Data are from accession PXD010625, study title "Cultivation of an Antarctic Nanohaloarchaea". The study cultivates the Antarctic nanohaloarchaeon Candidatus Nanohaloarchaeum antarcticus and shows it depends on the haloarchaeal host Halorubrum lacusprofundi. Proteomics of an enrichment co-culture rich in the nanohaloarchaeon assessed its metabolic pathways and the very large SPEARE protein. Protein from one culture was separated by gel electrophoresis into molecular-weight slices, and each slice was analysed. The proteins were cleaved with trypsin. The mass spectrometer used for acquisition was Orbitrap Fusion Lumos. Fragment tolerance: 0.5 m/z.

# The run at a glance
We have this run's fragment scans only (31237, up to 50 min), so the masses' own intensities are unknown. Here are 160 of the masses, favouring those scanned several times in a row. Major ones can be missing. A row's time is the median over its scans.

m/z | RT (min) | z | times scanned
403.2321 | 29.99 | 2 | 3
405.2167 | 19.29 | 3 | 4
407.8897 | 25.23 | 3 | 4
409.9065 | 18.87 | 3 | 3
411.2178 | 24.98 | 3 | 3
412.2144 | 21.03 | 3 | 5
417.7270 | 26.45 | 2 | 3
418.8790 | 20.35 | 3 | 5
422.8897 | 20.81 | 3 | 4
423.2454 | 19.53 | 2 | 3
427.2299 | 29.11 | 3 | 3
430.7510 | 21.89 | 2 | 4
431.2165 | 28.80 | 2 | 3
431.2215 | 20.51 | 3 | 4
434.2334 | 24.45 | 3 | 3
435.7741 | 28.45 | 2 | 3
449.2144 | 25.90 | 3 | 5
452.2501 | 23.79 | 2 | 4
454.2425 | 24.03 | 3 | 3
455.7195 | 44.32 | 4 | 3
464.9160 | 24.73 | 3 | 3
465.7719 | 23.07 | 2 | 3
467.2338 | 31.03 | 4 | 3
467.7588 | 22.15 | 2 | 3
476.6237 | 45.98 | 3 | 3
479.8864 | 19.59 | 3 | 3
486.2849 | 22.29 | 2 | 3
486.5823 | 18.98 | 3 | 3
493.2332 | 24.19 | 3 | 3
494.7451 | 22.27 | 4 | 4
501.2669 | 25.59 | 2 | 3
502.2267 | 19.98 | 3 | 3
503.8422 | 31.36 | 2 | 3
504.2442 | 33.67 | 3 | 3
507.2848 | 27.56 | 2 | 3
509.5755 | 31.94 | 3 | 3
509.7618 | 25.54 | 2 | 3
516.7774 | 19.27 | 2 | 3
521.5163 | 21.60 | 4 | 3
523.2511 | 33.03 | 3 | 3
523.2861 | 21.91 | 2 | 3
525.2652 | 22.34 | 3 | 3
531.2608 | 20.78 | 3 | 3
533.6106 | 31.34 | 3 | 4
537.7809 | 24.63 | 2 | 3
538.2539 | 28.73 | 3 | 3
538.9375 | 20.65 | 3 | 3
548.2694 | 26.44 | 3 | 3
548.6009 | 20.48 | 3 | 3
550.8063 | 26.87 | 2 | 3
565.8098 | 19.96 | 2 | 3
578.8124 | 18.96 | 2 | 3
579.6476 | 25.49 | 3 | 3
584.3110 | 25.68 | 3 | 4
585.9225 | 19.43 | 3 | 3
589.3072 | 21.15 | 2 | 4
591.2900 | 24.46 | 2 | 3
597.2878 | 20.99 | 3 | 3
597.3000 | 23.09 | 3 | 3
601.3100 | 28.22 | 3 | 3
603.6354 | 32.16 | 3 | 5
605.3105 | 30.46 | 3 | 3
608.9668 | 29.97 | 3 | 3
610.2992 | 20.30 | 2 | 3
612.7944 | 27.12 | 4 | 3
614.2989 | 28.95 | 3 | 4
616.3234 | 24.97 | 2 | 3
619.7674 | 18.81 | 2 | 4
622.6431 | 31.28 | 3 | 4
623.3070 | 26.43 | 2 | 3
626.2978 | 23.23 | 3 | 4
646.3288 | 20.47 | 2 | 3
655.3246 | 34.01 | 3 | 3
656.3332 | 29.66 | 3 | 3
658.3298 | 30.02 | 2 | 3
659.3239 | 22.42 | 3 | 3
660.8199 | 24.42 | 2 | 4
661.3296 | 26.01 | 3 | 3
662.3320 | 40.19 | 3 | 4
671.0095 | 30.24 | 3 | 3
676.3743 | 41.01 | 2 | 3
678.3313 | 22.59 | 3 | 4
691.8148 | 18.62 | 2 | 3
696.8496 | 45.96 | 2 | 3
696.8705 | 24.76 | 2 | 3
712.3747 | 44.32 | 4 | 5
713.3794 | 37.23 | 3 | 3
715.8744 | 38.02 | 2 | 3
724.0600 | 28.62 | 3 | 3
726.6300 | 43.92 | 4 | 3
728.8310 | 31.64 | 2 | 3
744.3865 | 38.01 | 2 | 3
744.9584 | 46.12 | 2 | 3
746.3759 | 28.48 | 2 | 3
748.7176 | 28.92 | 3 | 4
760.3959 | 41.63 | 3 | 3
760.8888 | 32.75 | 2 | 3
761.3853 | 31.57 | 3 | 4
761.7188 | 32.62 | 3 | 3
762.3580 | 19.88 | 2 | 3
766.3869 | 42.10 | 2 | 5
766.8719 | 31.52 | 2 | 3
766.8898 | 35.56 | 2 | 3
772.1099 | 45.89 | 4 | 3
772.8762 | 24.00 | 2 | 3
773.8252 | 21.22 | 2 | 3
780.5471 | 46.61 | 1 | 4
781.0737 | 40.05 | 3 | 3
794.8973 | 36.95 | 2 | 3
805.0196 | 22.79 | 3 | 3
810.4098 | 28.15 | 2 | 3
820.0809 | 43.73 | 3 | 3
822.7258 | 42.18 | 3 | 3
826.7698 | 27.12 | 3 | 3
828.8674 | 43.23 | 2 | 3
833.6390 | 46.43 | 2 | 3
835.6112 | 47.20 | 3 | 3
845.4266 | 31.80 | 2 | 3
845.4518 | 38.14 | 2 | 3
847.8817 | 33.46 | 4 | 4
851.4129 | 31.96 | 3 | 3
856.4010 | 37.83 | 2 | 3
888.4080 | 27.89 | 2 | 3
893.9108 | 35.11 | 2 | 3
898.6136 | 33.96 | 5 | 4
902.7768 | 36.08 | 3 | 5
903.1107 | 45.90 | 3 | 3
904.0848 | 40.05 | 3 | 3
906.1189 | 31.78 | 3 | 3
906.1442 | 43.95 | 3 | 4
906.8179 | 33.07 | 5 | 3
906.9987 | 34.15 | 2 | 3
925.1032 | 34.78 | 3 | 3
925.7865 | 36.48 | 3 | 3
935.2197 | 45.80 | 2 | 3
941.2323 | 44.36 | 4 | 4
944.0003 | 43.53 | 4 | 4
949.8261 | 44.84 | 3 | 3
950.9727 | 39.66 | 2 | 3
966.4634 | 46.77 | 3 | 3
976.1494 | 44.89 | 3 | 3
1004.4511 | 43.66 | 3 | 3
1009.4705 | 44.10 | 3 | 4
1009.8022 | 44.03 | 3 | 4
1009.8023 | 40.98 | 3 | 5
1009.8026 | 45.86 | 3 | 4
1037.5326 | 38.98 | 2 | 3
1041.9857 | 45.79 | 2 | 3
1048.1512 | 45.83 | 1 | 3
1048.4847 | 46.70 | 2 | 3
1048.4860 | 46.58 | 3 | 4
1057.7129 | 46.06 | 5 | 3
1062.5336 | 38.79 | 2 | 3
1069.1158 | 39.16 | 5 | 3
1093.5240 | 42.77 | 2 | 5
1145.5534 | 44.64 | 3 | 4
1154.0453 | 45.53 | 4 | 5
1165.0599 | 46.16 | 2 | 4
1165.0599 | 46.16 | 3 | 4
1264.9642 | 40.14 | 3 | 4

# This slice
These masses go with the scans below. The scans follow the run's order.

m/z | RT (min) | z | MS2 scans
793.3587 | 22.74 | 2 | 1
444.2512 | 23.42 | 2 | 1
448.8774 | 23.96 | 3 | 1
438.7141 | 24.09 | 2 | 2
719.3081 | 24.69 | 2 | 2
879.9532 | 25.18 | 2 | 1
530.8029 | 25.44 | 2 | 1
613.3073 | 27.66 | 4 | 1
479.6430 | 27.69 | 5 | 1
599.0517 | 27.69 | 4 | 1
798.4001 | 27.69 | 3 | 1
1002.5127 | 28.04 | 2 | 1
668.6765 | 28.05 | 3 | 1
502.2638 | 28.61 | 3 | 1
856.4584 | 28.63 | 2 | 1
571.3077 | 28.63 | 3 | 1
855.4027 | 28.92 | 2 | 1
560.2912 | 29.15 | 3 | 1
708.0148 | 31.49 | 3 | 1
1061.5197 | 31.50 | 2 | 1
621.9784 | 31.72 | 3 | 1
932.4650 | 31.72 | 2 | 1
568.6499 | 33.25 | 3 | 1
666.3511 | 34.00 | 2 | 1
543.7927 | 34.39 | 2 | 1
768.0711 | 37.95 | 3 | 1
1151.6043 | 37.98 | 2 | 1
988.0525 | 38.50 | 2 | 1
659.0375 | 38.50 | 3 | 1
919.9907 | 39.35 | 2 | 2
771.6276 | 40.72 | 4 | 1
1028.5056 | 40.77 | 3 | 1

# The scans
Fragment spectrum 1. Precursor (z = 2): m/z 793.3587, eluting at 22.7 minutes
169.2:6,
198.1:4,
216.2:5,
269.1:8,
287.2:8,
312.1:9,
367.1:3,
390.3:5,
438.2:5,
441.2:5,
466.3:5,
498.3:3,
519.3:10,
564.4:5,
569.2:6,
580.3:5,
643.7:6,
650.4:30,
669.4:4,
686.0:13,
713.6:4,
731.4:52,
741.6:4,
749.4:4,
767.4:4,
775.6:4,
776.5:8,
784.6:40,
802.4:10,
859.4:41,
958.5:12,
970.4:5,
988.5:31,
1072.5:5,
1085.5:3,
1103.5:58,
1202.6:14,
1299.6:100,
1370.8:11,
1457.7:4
Ion assignments:
1299.6 → y13
1103.5 → y11
731.4 → y7
859.4 → y9
784.6 → precursor-H2O^2
988.5 → y10
650.4 → y13^2
1202.6 → y12
686.0 → y14^2
1370.8 → y14
519.3 → y5
802.4 → y8
269.1 → b3-H2O
287.2 → b3
970.4 → y10-H2O
216.2 → b2
390.3 → y4
466.3 → b5-NH3
580.3 → b6-H2O
198.1 → b2-H2O
1457.7 → y15
767.4 → b8-NH3
1085.5 → y11-H2O
367.1 → b4-NH3
Candidate sequences:
1. QSAPVDEGAPDESAGR, probability 99%

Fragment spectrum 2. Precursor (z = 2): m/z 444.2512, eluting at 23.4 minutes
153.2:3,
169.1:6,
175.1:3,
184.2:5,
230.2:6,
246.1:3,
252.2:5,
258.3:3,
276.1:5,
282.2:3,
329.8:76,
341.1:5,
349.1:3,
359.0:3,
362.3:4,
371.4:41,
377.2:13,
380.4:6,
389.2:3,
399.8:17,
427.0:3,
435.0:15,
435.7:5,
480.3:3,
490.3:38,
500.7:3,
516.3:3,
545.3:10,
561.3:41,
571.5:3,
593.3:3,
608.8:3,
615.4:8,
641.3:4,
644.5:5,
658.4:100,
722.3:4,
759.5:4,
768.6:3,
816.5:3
Ion assignments:
658.4 → y6
329.8 → y6^2
561.3 → y5
371.4 → y7-H2O^2
490.3 → y4
399.8 → y8-H2O^2
435.0 → precursor-H2O^2
377.2 → y3
230.2 → b3
276.1 → y2
641.3 → y6-NH3
759.5 → y7
175.1 → y1
816.5 → y8
258.3 → y2-H2O
Candidate sequences:
1. AGTPALTTR, probability 99%

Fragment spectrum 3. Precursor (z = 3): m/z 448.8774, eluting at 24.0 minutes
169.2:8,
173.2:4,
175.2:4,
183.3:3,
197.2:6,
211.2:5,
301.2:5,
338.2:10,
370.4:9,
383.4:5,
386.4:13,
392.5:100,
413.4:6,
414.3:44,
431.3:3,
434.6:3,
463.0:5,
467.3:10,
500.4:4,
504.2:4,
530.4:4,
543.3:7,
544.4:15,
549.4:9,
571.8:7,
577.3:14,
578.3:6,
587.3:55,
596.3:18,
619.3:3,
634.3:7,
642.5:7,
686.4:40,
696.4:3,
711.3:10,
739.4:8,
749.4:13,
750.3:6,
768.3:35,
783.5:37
Ion assignments:
414.3 → b4
768.3 → y6
596.3 → y4
577.3 → b5
749.4 → b7
386.4 → a4
711.3 → y5
338.2 → y2
467.3 → y3
549.4 → a5
634.3 → b6
197.2 → b2-NH3
301.2 → b3
175.2 → y1
504.2 → b9^2
Candidate sequences:
1. RGSLYGDEEYR, probability 99%

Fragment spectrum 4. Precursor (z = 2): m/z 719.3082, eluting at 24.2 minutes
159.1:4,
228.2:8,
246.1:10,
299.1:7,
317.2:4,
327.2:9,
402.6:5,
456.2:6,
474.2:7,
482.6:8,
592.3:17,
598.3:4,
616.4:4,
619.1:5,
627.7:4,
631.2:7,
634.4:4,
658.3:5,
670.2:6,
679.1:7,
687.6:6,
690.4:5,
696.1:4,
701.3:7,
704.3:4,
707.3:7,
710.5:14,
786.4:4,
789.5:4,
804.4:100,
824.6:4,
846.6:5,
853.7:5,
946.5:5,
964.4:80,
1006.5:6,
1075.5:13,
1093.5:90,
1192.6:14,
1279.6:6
Ion assignments:
804.4 → y7
1093.5 → y9
964.4 → y8
592.3 → y5
1192.6 → y10
710.5 → precursor-H2O^2
1075.5 → y9-H2O
246.1 → b3
327.2 → b4-H2O
228.2 → b3-H2O
707.3 → y6
474.2 → b5
456.2 → b5-H2O
1006.5 → b9
1279.6 → y11
946.5 → y8-H2O
690.4 → y6-NH3
317.2 → a4
616.4 → b6-H2O
786.4 → y7-H2O
159.1 → b2
634.4 → b6
Candidate sequences:
1. TGSVEC[+57.0215]PDC[+57.0215]GSLR, probability 99%

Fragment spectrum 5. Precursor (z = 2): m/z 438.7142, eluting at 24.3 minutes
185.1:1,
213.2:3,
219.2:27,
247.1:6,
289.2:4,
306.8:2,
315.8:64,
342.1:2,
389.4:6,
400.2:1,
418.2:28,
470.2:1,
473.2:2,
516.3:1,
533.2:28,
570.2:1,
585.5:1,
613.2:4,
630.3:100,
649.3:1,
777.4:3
Ion assignments:
630.3 → y6
315.8 → y6^2
418.2 → y4
533.2 → y5
219.2 → a2
247.1 → b2
389.4 → y7^2
289.2 → y3
613.2 → y6-NH3
777.4 → y7
306.8 → y6-H2O^2
400.2 → y4-H2O
570.2 → b5-H2O
Candidate sequences:
1. VFPDEGGR, probability 99%

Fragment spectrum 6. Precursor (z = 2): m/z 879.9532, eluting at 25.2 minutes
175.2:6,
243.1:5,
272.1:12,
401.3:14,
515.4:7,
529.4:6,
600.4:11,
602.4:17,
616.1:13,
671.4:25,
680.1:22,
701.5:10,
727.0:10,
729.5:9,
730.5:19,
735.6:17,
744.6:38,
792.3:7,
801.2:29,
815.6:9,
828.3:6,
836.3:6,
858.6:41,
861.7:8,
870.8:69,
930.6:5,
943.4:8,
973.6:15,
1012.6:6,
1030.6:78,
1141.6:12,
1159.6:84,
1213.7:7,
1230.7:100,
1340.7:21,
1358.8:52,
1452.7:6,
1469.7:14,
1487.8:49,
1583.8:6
Ion assignments:
1230.7 → y11
1159.6 → y10
1030.6 → y9
870.8 → precursor-H2O^2
1358.8 → y12
1487.8 → y13
858.6 → y7
744.6 → y13^2
801.2 → y14^2
680.1 → y12^2 or b13^2
1340.7 → b13-H2O or y12-H2O
730.5 → y6
602.4 → y5
735.6 → y13-H2O^2
973.6 → y8
1469.7 → y13-H2O
401.3 → b4 or y3
616.1 → y11^2
272.1 → b3
1141.6 → y10-H2O
600.4 → b6
701.5 → a7
729.5 → b7
1213.7 → y11-NH3
515.4 → y4
175.2 → y1
529.4 → b5
1583.8 → y14-NH3
Candidate sequences:
1. SAIEQAEGDKQSNIIR, probability 99%

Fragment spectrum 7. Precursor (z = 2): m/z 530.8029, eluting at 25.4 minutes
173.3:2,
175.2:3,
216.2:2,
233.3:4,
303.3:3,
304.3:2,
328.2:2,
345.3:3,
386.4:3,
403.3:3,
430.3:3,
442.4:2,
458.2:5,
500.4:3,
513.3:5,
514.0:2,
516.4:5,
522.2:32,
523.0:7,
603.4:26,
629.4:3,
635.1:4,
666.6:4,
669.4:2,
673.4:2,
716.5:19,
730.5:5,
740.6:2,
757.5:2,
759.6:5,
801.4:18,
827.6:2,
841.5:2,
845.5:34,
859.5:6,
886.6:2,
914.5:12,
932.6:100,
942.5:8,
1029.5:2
Ion assignments:
932.6 → y8
845.5 → y7
522.2 → precursor-H2O^2
603.4 → y5
716.5 → y6
914.5 → y8-H2O
516.4 → y4
458.2 → b4
175.2 → y1
430.3 → a4
403.3 → y3
345.3 → b3
216.2 → b2
740.6 → b7-NH3
886.6 → b8
757.5 → b7
827.6 → y7-H2O
328.2 → b3-NH3
Candidate sequences:
1. KSEISLVER, probability 85%
2. KSEISIVER, probability 15%

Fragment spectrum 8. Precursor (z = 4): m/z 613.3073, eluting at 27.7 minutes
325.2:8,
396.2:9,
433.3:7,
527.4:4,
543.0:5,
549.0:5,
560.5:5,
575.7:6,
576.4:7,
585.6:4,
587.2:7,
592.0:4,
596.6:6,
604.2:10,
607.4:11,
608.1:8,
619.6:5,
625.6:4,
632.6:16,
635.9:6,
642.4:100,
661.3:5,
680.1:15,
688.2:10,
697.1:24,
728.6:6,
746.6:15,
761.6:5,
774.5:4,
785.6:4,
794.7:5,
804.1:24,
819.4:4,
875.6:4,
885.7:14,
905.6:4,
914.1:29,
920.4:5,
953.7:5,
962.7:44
Ion assignments:
962.7 → y16^2
914.1 → y15^2
804.1 → y13^2
697.1 → y11^2
632.6 → y10^2
680.1 → y17^3
746.6 → y12^2
885.7 → y14^2
607.4 → y5-H2O
688.2 → y11-H2O^2 or y11-NH3^2
396.2 → b5-H2O
325.2 → b4-H2O
920.4 → y7
819.4 → y6
527.4 → b6
Candidate sequences:
1. EAAAALPGYDVELTETH[+57.0215]HNAKR, probability 40%
2. EAAAALPGYDVELTETHH[+57.0215]NAKR, probability 25%
3. EAAAALPGYDVELTE[+57.0215]THHNAKR, probability 5%

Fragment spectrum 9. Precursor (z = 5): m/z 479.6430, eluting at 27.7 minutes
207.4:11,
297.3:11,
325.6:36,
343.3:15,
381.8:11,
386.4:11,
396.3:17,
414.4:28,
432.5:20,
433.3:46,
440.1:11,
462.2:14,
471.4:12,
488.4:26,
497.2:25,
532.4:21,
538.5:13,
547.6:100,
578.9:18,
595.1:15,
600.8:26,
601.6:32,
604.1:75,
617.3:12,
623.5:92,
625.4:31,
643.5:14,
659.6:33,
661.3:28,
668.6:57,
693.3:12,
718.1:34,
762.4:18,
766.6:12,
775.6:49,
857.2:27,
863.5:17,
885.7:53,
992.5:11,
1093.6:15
Ion assignments:
547.6 → y9^2
623.5 → y16^3
604.1 → y10^2
668.6 → y11^2
885.7 → y15^2
775.6 → y13^2
718.1 → y12^2
659.6 → y11-H2O^2
625.4 → y5
414.4 → b5
857.2 → y14^2
488.4 → y4
432.5 → y7^2
762.4 → y6
396.3 → b5-H2O
863.5 → y7
343.3 → b4
1093.6 → y9
471.4 → y4-NH3 or b10-H2O^2
381.8 → y6^2
992.5 → y8
Candidate sequences:
1. EAAAALPGYDVELTETHHNAKR selected as M+1, probability 99%

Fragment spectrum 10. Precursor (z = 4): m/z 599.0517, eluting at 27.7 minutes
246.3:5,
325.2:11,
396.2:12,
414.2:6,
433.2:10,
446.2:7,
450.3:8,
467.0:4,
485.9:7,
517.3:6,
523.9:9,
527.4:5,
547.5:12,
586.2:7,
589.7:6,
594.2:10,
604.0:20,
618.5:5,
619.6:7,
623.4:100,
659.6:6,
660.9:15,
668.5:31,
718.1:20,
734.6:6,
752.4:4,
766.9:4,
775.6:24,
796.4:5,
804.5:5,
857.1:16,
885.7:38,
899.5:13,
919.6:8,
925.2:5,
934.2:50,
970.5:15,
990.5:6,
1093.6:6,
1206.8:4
Ion assignments:
623.4 → y16^3
934.2 → y16^2
885.7 → y15^2
668.5 → y11^2
775.6 → y13^2
604.0 → y10^2
718.1 → y12^2
857.1 → y14^2
660.9 → y17^3
547.5 → y9^2
396.2 → b5-H2O
325.2 → b4-H2O
594.2 → b12^2
446.2 → y11^3
1093.6 → y9
990.5 → y17^2
659.6 → y11-H2O^2
414.2 → b5
517.3 → y13^3
527.4 → b6
1206.8 → y10
Candidate sequences:
1. EAAAALPGYDVELTETHHNAKR, probability 90%

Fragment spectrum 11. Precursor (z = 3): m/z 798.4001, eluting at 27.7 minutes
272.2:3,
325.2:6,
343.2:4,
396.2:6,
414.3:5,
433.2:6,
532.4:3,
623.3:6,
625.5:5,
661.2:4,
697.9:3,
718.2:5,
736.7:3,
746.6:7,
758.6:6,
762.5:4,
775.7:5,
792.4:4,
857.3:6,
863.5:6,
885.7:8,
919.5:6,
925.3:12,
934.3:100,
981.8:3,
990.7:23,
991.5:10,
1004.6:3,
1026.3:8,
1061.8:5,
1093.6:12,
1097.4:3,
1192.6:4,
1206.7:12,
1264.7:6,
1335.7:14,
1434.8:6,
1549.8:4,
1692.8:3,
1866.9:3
The same neutral mass as scan 10, at another charge and at about the same time. The peaks in common include scan 10's y10, y12^2, y13^2, y14^2, y15^2, y16^2, y16^3 and y17^2.
Ion assignments:
934.3 → y16^2
990.7 → y17^2
1335.7 → y11
1093.6 → y9
925.3 → y16-H2O^2
1206.7 → y10
1026.3 → y18^2
885.7 → y15^2
325.2 → b4-H2O
623.3 → y16^3
1434.8 → y12
857.3 → y14^2
863.5 → y7
396.2 → b5-H2O
718.2 → y12^2
775.7 → y13^2
625.5 → y5
1061.8 → y19^2
414.3 → b5
792.4 → precursor-H2O^3
762.5 → y6
343.2 → b4
1549.8 → y13
272.2 → b3
1097.4 → y20^2
1866.9 → y16
Candidate sequences:
1. EAAAALPGYDVELTETHHNAKR, probability 99%

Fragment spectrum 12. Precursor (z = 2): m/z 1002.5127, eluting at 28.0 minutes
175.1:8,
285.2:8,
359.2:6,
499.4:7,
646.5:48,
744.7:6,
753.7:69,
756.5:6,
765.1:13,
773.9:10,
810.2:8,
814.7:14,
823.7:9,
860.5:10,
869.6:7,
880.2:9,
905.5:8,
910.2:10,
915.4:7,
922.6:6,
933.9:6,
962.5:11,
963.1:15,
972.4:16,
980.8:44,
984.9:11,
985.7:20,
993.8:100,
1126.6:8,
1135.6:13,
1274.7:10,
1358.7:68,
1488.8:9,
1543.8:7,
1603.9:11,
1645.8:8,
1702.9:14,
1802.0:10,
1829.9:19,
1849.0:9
Ion assignments:
993.8 → precursor-H2O^2
753.7 → y14^2
1358.7 → b12
646.5 → y6
1829.9 → b17
1702.9 → y16-NH3
1135.6 → y11
1603.9 → y15-NH3
1802.0 → a17
773.9 → b14^2
860.5 → y16^2
1274.7 → y12-NH3
823.7 → b15^2
1488.8 → y14-NH3
880.2 → b16^2
1849.0 → y17-H2O
1645.8 → b15
285.2 → b2
175.1 → y1
905.5 → y9
499.4 → b4
915.4 → b17^2
869.6 → b7
933.9 → y17^2
359.2 → y3
Candidate sequences:
1. HFVDTIRETGSDTSVIAR, probability 99%

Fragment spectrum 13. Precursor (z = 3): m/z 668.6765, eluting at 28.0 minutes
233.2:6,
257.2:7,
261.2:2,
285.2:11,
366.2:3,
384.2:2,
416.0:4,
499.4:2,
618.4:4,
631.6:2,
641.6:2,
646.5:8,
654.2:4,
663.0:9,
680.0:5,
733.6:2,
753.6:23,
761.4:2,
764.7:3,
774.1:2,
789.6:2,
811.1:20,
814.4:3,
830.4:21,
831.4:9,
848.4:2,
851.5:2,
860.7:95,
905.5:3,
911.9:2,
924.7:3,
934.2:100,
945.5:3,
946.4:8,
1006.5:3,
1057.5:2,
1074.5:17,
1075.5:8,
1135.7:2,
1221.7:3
Same neutral mass as scan 12, in a different charge state and at about the same time. Recurring here: that scan's b4, b14^2, y6, y9, y11, y14^2, y16^2 and y17^2.
Ion assignments:
934.2 → y17^2
860.7 → y16^2
753.6 → y14^2
830.4 → y8-H2O
811.1 → y15^2
285.2 → b2
831.4 → y8-H2O M+1
663.0 → precursor-H2O^3
646.5 → y6
257.2 → a2
680.0 → b12^2
905.5 → y9
814.4 → b15-H2O^2
366.2 → b3-H2O
1006.5 → y10
774.1 → b14^2
1135.7 → y11
499.4 → b4
848.4 → y8
761.4 → y7
384.2 → b3
Candidate sequences:
1. HFVDTIRETGSDTSVIAR, probability 99%

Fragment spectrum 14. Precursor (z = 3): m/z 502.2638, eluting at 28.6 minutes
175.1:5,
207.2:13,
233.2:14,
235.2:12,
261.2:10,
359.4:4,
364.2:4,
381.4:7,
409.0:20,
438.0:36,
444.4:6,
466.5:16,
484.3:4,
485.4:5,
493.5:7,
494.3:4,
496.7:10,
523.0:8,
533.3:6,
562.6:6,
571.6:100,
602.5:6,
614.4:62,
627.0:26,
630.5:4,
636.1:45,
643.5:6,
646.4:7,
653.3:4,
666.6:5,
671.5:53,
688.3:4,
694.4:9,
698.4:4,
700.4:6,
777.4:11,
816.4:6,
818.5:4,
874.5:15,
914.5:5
Ion assignments:
571.6 → y10^2
671.5 → y12^2
636.1 → y11^2
438.0 → b8^2
627.0 → y11-H2O^2
409.0 → y7^2
466.5 → y8^2
207.2 → a2
235.2 → b2
496.7 → precursor-H2O^3
523.0 → y9^2
381.4 → y10^3
444.4 → y3
816.4 → y7
700.4 → y6-NH3
175.1 → y1
630.5 → y5
364.2 → b3
359.4 → y6^2
Candidate sequences:
1. YAEPIDVSADRIR, probability 99%

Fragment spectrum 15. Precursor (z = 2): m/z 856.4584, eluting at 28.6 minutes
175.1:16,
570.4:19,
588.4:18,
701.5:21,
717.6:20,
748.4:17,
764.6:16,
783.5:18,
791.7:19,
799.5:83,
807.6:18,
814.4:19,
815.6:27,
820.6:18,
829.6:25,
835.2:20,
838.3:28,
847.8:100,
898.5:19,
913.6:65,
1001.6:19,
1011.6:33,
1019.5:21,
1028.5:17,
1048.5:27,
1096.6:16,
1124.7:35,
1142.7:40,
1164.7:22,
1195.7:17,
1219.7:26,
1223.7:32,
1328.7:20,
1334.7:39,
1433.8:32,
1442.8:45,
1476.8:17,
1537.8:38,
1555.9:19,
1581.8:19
Ion assignments:
847.8 → precursor-H2O^2
799.5 → b7
913.6 → y9
1442.8 → y14
1142.7 → y11
1537.8 → b15
1124.7 → b10
1011.6 → b9
1223.7 → b11
701.5 → y7
1328.7 → y13
898.5 → b8
1581.8 → y15-NH3
814.4 → y8
570.4 → b5
588.4 → y6
1195.7 → a11
1028.5 → y10
175.1 → y1
Candidate sequences:
1. IRNGENDVLLVGGAER, probability 99%

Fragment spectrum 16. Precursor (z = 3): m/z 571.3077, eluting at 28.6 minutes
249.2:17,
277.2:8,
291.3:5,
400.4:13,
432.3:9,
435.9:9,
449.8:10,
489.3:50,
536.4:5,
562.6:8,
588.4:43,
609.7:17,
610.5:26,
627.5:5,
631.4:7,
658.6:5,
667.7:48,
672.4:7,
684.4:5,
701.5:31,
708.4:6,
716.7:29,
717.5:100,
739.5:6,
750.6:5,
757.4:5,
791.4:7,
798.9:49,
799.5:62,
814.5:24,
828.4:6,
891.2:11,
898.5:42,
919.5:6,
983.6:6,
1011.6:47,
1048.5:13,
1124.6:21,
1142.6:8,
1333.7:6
Same neutral mass as scan 15, in a different charge state and at about the same time. Shared peaks include that scan's b7, b8, b9, b10, y6, y7, y8 and y11.
Ion assignments:
799.5 → b7
489.3 → y5
1011.6 → b9
588.4 → y6
898.5 → b8
701.5 → y7
814.5 → y8
1124.6 → b10
400.4 → b7^2
449.8 → b8^2
432.3 → y4
1142.6 → y11
627.5 → y12-H2O^2
Candidate sequences:
1. IRNGENDVLLVGGAER, probability 99%

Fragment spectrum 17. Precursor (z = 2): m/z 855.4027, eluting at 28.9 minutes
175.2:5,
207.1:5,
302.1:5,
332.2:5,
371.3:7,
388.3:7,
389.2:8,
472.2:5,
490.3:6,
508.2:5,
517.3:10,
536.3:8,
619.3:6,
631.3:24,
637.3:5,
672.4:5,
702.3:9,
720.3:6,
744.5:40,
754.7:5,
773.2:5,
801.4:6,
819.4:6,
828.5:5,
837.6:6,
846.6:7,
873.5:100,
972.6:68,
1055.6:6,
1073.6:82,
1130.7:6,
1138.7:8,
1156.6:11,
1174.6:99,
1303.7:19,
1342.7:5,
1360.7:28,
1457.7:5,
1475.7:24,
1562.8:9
Ion assignments:
873.5 → y7
1174.6 → y10
1073.6 → y9
972.6 → y8
744.5 → y6
1360.7 → y12
1475.7 → y13
631.3 → y5
1303.7 → y11
1156.6 → y10-H2O
517.3 → y4
1562.8 → y14
389.2 → b4-H2O
536.3 → b5
846.6 → precursor-H2O^2
371.3 → y3-NH3
388.3 → y3
720.3 → b7-H2O
619.3 → b6-H2O
1055.6 → y9-H2O
837.6 → b8
819.4 → b8-H2O
1457.7 → y13-H2O
332.2 → b3-H2O
207.1 → a2
1342.7 → y12-H2O
175.2 → y1
637.3 → b6
508.2 → a5
Candidate sequences:
1. FSDGETTVELNENVR, probability 99%

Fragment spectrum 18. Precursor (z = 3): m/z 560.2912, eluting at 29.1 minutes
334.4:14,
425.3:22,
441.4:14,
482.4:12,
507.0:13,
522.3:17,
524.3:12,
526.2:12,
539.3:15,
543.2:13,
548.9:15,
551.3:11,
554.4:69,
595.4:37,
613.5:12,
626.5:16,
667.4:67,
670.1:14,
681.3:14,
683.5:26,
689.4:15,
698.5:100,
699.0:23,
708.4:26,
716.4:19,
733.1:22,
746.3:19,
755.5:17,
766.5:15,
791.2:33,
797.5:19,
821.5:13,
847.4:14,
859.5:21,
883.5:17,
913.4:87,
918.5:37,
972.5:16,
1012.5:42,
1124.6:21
Ion assignments:
913.4 → b9
554.4 → y4
667.4 → y5
1012.5 → b10
683.5 → b7
425.3 → y3
522.3 → b5-NH3
626.5 → b6
539.3 → b5
766.5 → y6
334.4 → y5^2
441.4 → y7^2
507.0 → b10^2
482.4 → b4
Candidate sequences:
1. RLPDGSGDDVLEHIR, probability 99%

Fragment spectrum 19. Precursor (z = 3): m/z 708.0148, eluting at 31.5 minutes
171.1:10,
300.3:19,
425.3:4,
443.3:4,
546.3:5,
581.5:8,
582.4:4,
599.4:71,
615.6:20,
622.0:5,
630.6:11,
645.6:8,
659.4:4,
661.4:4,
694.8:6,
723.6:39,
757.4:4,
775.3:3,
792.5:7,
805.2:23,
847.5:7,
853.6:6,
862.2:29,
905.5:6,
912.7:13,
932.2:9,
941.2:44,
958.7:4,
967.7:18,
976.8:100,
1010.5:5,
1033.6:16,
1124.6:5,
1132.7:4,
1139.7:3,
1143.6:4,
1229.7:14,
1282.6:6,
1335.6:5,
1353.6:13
Ion assignments:
976.8 → y18^2
599.4 → y5
941.2 → y17^2
723.6 → y13^2
862.2 → y15^2
805.2 → y14^2
300.3 → y5^2
967.7 → y18-H2O^2
912.7 → y16^2
630.6 → y11^2
171.1 → b2
932.2 → y17-H2O^2
694.8 → y12^2
1143.6 → y10-NH3
659.4 → b7-H2O
Candidate sequences:
1. AVAGTNYGEVGFELDPGNRR, probability 90%

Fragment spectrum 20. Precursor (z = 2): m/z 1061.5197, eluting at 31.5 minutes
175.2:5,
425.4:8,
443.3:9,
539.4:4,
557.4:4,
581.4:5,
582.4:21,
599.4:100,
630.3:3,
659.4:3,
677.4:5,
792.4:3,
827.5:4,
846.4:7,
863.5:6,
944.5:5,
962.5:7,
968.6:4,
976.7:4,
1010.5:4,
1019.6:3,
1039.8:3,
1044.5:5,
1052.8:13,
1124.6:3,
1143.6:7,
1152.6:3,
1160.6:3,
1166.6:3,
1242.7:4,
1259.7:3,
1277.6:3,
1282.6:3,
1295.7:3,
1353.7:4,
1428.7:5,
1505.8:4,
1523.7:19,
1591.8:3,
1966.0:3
Same neutral mass as scan 19, in a different charge state and at about the same time. Shared peaks include that scan's y5, y11^2 and y18^2.
Ion assignments:
599.4 → y5
582.4 → y5-NH3
1523.7 → b15
1052.8 → precursor-H2O^2
1143.6 → y10-NH3
846.4 → b9-NH3
962.5 → b10
863.5 → b9
175.2 → y1
1428.7 → y13-NH3
944.5 → b10-H2O
581.4 → y5-H2O
677.4 → b7
976.7 → y18^2
1505.8 → b15-H2O
1242.7 → y11-NH3
827.5 → y7
659.4 → b7-H2O
1019.6 → b11
1259.7 → y11
1295.7 → b13
1160.6 → y10
1591.8 → y14-NH3
1166.6 → b12
630.3 → y11^2
1277.6 → b13-H2O
Candidate sequences:
1. AVAGTNYGEVGFELDPGNRR, probability 90%

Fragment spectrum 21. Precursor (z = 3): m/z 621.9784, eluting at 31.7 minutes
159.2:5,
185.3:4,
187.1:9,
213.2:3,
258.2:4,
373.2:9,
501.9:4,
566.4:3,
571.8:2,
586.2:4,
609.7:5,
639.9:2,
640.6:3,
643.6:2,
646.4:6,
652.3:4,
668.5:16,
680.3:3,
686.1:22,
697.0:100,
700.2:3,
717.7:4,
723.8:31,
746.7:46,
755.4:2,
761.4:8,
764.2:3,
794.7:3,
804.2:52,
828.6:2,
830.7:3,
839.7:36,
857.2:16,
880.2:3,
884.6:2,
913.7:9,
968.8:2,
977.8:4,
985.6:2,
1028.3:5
Ion assignments:
697.0 → y13^2
804.2 → y15^2
746.7 → y14^2
839.7 → y16^2
668.5 → y12^2
187.1 → b2
373.2 → b4
646.4 → b14^2
159.2 → a2
586.2 → b7
258.2 → b3
566.4 → y10^2
830.7 → y16-H2O^2
985.6 → y9-NH3
639.9 → y11^2
884.6 → y8-NH3
Candidate sequences:
1. DAADVGGFETGATVLERR, probability 90%

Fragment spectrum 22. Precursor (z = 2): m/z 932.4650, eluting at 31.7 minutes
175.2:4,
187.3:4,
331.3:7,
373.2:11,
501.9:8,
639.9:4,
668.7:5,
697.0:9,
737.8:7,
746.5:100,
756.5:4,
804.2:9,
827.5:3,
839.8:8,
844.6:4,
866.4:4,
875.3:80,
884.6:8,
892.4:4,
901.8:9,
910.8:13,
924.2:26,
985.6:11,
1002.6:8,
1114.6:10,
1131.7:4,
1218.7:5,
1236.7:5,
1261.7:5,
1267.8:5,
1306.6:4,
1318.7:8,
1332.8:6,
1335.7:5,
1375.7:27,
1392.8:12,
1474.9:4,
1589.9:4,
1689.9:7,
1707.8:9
Same neutral mass as scan 21, at another charge and at about the same time. Shared peaks include scan 21's b2, b4, y11^2, y12^2, y13^2, y14^2, y15^2 and y16^2.
Ion assignments:
746.5 → y14^2
875.3 → y17^2
1375.7 → y13-NH3
924.2 → precursor-NH3^2
1392.8 → y13
373.2 → b4
985.6 → y9-NH3
1114.6 → y10-NH3
697.0 → y13^2
804.2 → y15^2
1318.7 → y12-NH3
884.6 → y8-NH3
1002.6 → y9
501.9 → y9^2
839.8 → y16^2
1689.9 → b17
331.3 → y2
1261.7 → y11-NH3
1335.7 → y12
668.7 → y12^2
1131.7 → y10
1474.9 → y14-NH3
756.5 → y6-NH3
1589.9 → y15-NH3
175.2 → y1
187.3 → b2
639.9 → y11^2
844.6 → y7
827.5 → y7-NH3
Candidate sequences:
1. DAADVGGFETGATVLERR, probability 99%

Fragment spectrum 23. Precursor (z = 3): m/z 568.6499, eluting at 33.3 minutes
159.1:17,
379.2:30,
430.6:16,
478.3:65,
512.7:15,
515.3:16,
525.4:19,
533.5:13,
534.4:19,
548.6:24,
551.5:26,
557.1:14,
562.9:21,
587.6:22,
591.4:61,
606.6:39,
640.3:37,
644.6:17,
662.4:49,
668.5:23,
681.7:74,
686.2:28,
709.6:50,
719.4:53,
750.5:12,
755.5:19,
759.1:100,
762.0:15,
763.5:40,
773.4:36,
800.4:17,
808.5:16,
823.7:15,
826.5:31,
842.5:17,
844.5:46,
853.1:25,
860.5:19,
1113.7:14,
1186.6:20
Ion assignments:
478.3 → y4
591.4 → y5
662.4 → y6
844.5 → b8
763.5 → y7
640.3 → b6-H2O
773.4 → b7
826.5 → b8-H2O
379.2 → y3
548.6 → b11-H2O^2
562.9 → precursor-H2O^3
860.5 → y8
842.5 → y8-H2O
515.3 → y10-NH3^2 or y10-H2O^2
430.6 → y8^2
512.7 → b10-H2O^2
557.1 → b11^2
1113.7 → b11
Candidate sequences:
1. ESLKTVDAPTAIVFGR, probability 90%

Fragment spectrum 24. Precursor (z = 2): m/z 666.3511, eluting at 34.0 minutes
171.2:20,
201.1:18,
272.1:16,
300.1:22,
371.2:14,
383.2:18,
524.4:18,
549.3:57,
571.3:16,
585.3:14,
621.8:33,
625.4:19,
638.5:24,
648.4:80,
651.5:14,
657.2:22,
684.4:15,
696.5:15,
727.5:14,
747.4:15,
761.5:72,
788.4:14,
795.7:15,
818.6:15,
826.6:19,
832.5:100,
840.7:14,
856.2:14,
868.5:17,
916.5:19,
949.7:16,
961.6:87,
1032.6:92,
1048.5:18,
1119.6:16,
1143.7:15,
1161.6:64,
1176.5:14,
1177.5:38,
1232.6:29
Ion assignments:
832.5 → y7
1032.6 → y9
961.6 → y8
648.4 → y5
761.5 → y6
1161.6 → y10
549.3 → y4
1232.6 → y11
657.2 → precursor-H2O^2
300.1 → b3
171.2 → b2
272.1 → a3
571.3 → b6
684.4 → b7
1143.7 → y10-H2O
371.2 → b4
Candidate sequences:
1. VAEAEALVSWTR, probability 99%

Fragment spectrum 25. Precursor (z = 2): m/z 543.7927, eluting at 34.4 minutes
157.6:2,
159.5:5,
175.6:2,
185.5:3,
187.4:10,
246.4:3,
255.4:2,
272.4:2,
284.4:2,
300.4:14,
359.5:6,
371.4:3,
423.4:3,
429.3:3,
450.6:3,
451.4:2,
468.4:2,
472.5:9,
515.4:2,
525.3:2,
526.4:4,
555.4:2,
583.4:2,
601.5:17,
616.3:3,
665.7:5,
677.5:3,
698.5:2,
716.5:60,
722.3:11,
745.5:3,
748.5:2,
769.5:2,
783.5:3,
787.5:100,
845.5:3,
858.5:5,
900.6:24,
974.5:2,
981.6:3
Ion assignments:
787.5 → y7
716.5 → y6
900.6 → y8
601.5 → y5
300.4 → b3
187.4 → b2
472.5 → y4
359.5 → y3
371.4 → b4
246.4 → y2
769.5 → y7-H2O
272.4 → a3
698.5 → y6-H2O
468.4 → b5-H2O
583.4 → y5-H2O
Candidate sequences:
1. DALADELLAR, probability 99%

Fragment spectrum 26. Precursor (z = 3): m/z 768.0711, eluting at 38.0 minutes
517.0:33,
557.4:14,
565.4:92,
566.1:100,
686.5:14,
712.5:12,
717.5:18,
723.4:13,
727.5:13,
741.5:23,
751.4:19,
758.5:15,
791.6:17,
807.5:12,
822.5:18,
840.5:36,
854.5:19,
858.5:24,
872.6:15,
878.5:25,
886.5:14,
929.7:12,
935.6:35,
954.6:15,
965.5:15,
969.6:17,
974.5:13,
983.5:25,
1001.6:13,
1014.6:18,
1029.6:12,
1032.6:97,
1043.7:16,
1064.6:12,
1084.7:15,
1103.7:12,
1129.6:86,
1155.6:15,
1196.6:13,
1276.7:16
Ion assignments:
1032.6 → y10
565.4 → y11^2
1129.6 → y11
840.5 → b9-H2O
935.6 → y9
517.0 → y10^2
878.5 → y8
858.5 → b9
1084.7 → b11-H2O
758.5 → y15^2
1155.6 → b12-H2O
686.5 → b7
557.4 → b6
723.4 → y14^2
Candidate sequences:
1. TGTAIIETAPFAPPGPSGFTLEK, probability 90%

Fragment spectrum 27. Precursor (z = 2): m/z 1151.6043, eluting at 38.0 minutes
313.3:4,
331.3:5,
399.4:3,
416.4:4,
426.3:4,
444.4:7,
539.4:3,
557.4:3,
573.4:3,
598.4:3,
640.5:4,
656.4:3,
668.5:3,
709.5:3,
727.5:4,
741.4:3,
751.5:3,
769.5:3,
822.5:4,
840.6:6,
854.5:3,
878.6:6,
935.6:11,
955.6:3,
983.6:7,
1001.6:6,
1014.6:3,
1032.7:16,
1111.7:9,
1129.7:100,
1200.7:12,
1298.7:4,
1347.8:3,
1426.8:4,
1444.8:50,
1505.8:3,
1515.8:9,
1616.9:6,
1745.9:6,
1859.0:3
The same neutral mass as scan 26, at another charge and at about the same time. Recurring here: that scan's b6, y8, y9, y10 and y11.
Ion assignments:
1129.7 → y11
1444.8 → y14
1032.7 → y10
1200.7 → y12
935.6 → y9
1111.7 → y11-H2O
1515.8 → y15
444.4 → b5
878.6 → y8
840.6 → b9-H2O
1745.9 → y17
1616.9 → y16
331.3 → b4
426.3 → b5-H2O
416.4 → a5
313.3 → b4-H2O
1426.8 → y14-H2O
1859.0 → y18
769.5 → b8-H2O
557.4 → b6
539.4 → b6-H2O
955.6 → b10
1347.8 → y13
668.5 → b7-H2O
1014.6 → y10-H2O
Candidate sequences:
1. TGTAIIETAPFAPPGPSGFTLEK, probability 99%

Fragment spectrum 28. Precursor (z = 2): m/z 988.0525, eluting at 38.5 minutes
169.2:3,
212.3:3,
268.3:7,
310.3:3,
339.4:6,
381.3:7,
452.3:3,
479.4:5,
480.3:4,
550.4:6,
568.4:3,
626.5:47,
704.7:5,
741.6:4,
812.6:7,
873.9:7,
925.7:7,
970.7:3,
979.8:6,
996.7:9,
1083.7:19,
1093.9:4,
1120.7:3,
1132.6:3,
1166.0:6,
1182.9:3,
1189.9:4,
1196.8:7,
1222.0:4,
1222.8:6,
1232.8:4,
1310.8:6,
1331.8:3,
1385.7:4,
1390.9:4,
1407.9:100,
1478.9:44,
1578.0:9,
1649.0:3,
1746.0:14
Ion assignments:
1407.9 → y14
626.5 → y6
1478.9 → y15
1083.7 → y11
1746.0 → y18
1578.0 → y16
996.7 → y10
1196.8 → y12
873.9 → y18^2
381.3 → b4-NH3
925.7 → y9
812.6 → y8
550.4 → b6-H2O
1310.8 → y13
479.4 → b5-H2O
704.7 → y14^2
741.6 → y7
1390.9 → y14-NH3
1331.8 → b14-H2O
1649.0 → y17
310.3 → b3-NH3
568.4 → b6
212.3 → b2-H2O
Candidate sequences:
1. QTPAVAPNLSALADPVLAAR, probability 99%

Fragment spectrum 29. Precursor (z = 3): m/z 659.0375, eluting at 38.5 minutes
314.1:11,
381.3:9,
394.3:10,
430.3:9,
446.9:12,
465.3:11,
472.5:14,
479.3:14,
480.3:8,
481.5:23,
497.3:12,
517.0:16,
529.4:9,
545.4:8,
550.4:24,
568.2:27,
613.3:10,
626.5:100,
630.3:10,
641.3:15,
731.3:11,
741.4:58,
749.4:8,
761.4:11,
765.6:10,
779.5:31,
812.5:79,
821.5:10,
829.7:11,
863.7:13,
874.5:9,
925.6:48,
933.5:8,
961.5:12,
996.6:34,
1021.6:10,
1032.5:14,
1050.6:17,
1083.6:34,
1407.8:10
Same neutral mass as scan 28, at another charge and at about the same time. Recurring here: scan 28's b6, y6, y7, y8, y9, y10, y11 and y14.
Ion assignments:
626.5 → y6
812.5 → y8
741.4 → y7
925.6 → y9
1083.6 → y11
996.6 → y10
779.5 → b8
568.2 → b6
550.4 → b6-H2O
481.5 → b10-H2O^2
1050.6 → b11
517.0 → b11-H2O^2
1032.5 → b11-H2O
479.3 → b5-H2O
961.5 → b10-H2O
446.9 → b9^2
497.3 → b5
761.4 → b8-H2O
1407.8 → y14
430.3 → y4
874.5 → b9-H2O
529.4 → y5
Candidate sequences:
1. QTPAVAPNLSALADPVLAAR, probability 99%

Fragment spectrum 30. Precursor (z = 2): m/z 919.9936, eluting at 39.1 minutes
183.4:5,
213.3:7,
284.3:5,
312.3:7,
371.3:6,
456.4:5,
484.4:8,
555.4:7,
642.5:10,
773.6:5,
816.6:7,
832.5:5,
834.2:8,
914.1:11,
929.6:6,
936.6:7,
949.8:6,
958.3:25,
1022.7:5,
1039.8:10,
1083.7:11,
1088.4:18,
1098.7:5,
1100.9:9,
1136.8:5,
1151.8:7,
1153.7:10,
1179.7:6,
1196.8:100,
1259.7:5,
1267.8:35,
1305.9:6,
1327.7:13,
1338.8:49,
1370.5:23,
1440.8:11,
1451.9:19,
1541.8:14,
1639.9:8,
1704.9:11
Ion assignments:
1196.8 → y11
1338.8 → y13
1267.8 → y12
1451.9 → y14
1639.9 → y16
484.4 → b5-NH3
555.4 → b6-NH3
816.6 → y7
929.6 → y8
Candidate sequences:
1. QAGMIAAPGLLALENVDR, probability 90%

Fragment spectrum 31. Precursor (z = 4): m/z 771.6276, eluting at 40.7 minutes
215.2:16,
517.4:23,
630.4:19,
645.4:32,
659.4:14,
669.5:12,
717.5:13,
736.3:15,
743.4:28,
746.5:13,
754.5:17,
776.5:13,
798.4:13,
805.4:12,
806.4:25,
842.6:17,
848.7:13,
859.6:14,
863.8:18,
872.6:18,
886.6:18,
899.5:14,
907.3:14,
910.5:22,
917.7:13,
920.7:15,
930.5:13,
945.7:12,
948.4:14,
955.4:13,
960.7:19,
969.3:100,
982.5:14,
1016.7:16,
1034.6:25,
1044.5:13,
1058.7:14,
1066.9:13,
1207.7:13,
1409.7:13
Ion assignments:
969.3 → b17^2
645.4 → y5
1034.6 → y8
910.5 → y23^3
872.6 → y22^3
886.6 → b16-H2O^2
754.5 → a7 or b20-H2O^3
215.2 → a2
1016.7 → b18-H2O^2
1409.7 → y11
805.4 → y6
669.5 → b6
Candidate sequences:
1. EILIEAIEHDGFAHVDFLTQC[+57.0215]PTWNK, probability 90%

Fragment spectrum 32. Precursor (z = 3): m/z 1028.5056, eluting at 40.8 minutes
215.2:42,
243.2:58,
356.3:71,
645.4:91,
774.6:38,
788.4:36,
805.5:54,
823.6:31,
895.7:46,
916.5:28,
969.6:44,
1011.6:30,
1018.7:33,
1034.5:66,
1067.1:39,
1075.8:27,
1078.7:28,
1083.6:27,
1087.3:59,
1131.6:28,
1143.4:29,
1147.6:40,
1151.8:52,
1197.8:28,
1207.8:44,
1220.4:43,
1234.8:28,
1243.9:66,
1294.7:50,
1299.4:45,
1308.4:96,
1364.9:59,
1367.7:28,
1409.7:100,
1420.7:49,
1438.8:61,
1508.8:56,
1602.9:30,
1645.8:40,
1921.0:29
The same neutral mass as scan 31, at another charge and at about the same time. Shared peaks include scan 31's y5, y6, y8 and y11.
Ion assignments:
1409.7 → y11
1308.4 → y22^2
645.4 → y5
356.3 → b3
1243.9 → y21^2
1034.5 → y8
1438.8 → b13
1087.3 → y18^2
1364.9 → y23^2
243.2 → b2
1508.8 → y12
805.5 → y6
1151.8 → y19^2
1294.7 → y10
1420.7 → b13-H2O or y24^2
895.7 → b16^2
1220.4 → b21^2
215.2 → a2
1147.6 → y9
1645.8 → y13
1067.1 → b19-H2O^2
788.4 → b14^2
1018.7 → y17^2
823.6 → y13^2
1143.4 → y19-NH3^2
1921.0 → y16
1131.6 → b20-NH3^2 or b20-H2O^2
1234.8 → y21-H2O^2
1367.7 → b12
916.5 → y7-NH3
1075.8 → b19^2
Candidate sequences:
1. EILIEAIEHDGFAHVDFLTQC[+57.0215]PTWNK, probability 99%

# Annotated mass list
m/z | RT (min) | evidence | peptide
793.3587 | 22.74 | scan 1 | QSAPVDEGAPDESAGR
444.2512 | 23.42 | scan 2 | AGTPALTTR
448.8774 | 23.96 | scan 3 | RGSLYGDEEYR
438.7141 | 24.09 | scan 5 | VFPDEGGR
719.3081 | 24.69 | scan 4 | TGSVEC[+57.0215]PDC[+57.0215]GSLR
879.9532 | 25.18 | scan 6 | SAIEQAEGDKQSNIIR
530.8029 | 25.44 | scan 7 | KSEISLVER
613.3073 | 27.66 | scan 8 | EAAAALPGYDVELTETH[+57.0215]HNAKR (only a guess)
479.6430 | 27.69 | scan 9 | EAAAALPGYDVELTETHHNAKR selected as M+1
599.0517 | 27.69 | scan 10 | EAAAALPGYDVELTETHHNAKR
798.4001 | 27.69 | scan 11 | EAAAALPGYDVELTETHHNAKR
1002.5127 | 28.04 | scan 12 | HFVDTIRETGSDTSVIAR
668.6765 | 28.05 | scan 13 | HFVDTIRETGSDTSVIAR
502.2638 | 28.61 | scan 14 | YAEPIDVSADRIR
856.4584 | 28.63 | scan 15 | IRNGENDVLLVGGAER
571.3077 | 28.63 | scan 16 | IRNGENDVLLVGGAER
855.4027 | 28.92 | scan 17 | FSDGETTVELNENVR
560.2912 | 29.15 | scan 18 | RLPDGSGDDVLEHIR
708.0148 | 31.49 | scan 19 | AVAGTNYGEVGFELDPGNRR
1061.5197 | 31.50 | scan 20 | AVAGTNYGEVGFELDPGNRR
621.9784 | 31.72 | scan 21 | DAADVGGFETGATVLERR
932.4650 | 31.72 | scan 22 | DAADVGGFETGATVLERR
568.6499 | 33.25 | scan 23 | ESLKTVDAPTAIVFGR
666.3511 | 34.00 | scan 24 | VAEAEALVSWTR
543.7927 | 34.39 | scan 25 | DALADELLAR
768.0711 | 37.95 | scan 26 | TGTAIIETAPFAPPGPSGFTLEK
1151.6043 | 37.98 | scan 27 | TGTAIIETAPFAPPGPSGFTLEK
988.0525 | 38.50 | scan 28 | QTPAVAPNLSALADPVLAAR
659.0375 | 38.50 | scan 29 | QTPAVAPNLSALADPVLAAR
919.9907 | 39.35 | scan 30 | QAGMIAAPGLLALENVDR
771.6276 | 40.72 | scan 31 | EILIEAIEHDGFAHVDFLTQC[+57.0215]PTWNK
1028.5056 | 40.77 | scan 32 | EILIEAIEHDGFAHVDFLTQC[+57.0215]PTWNK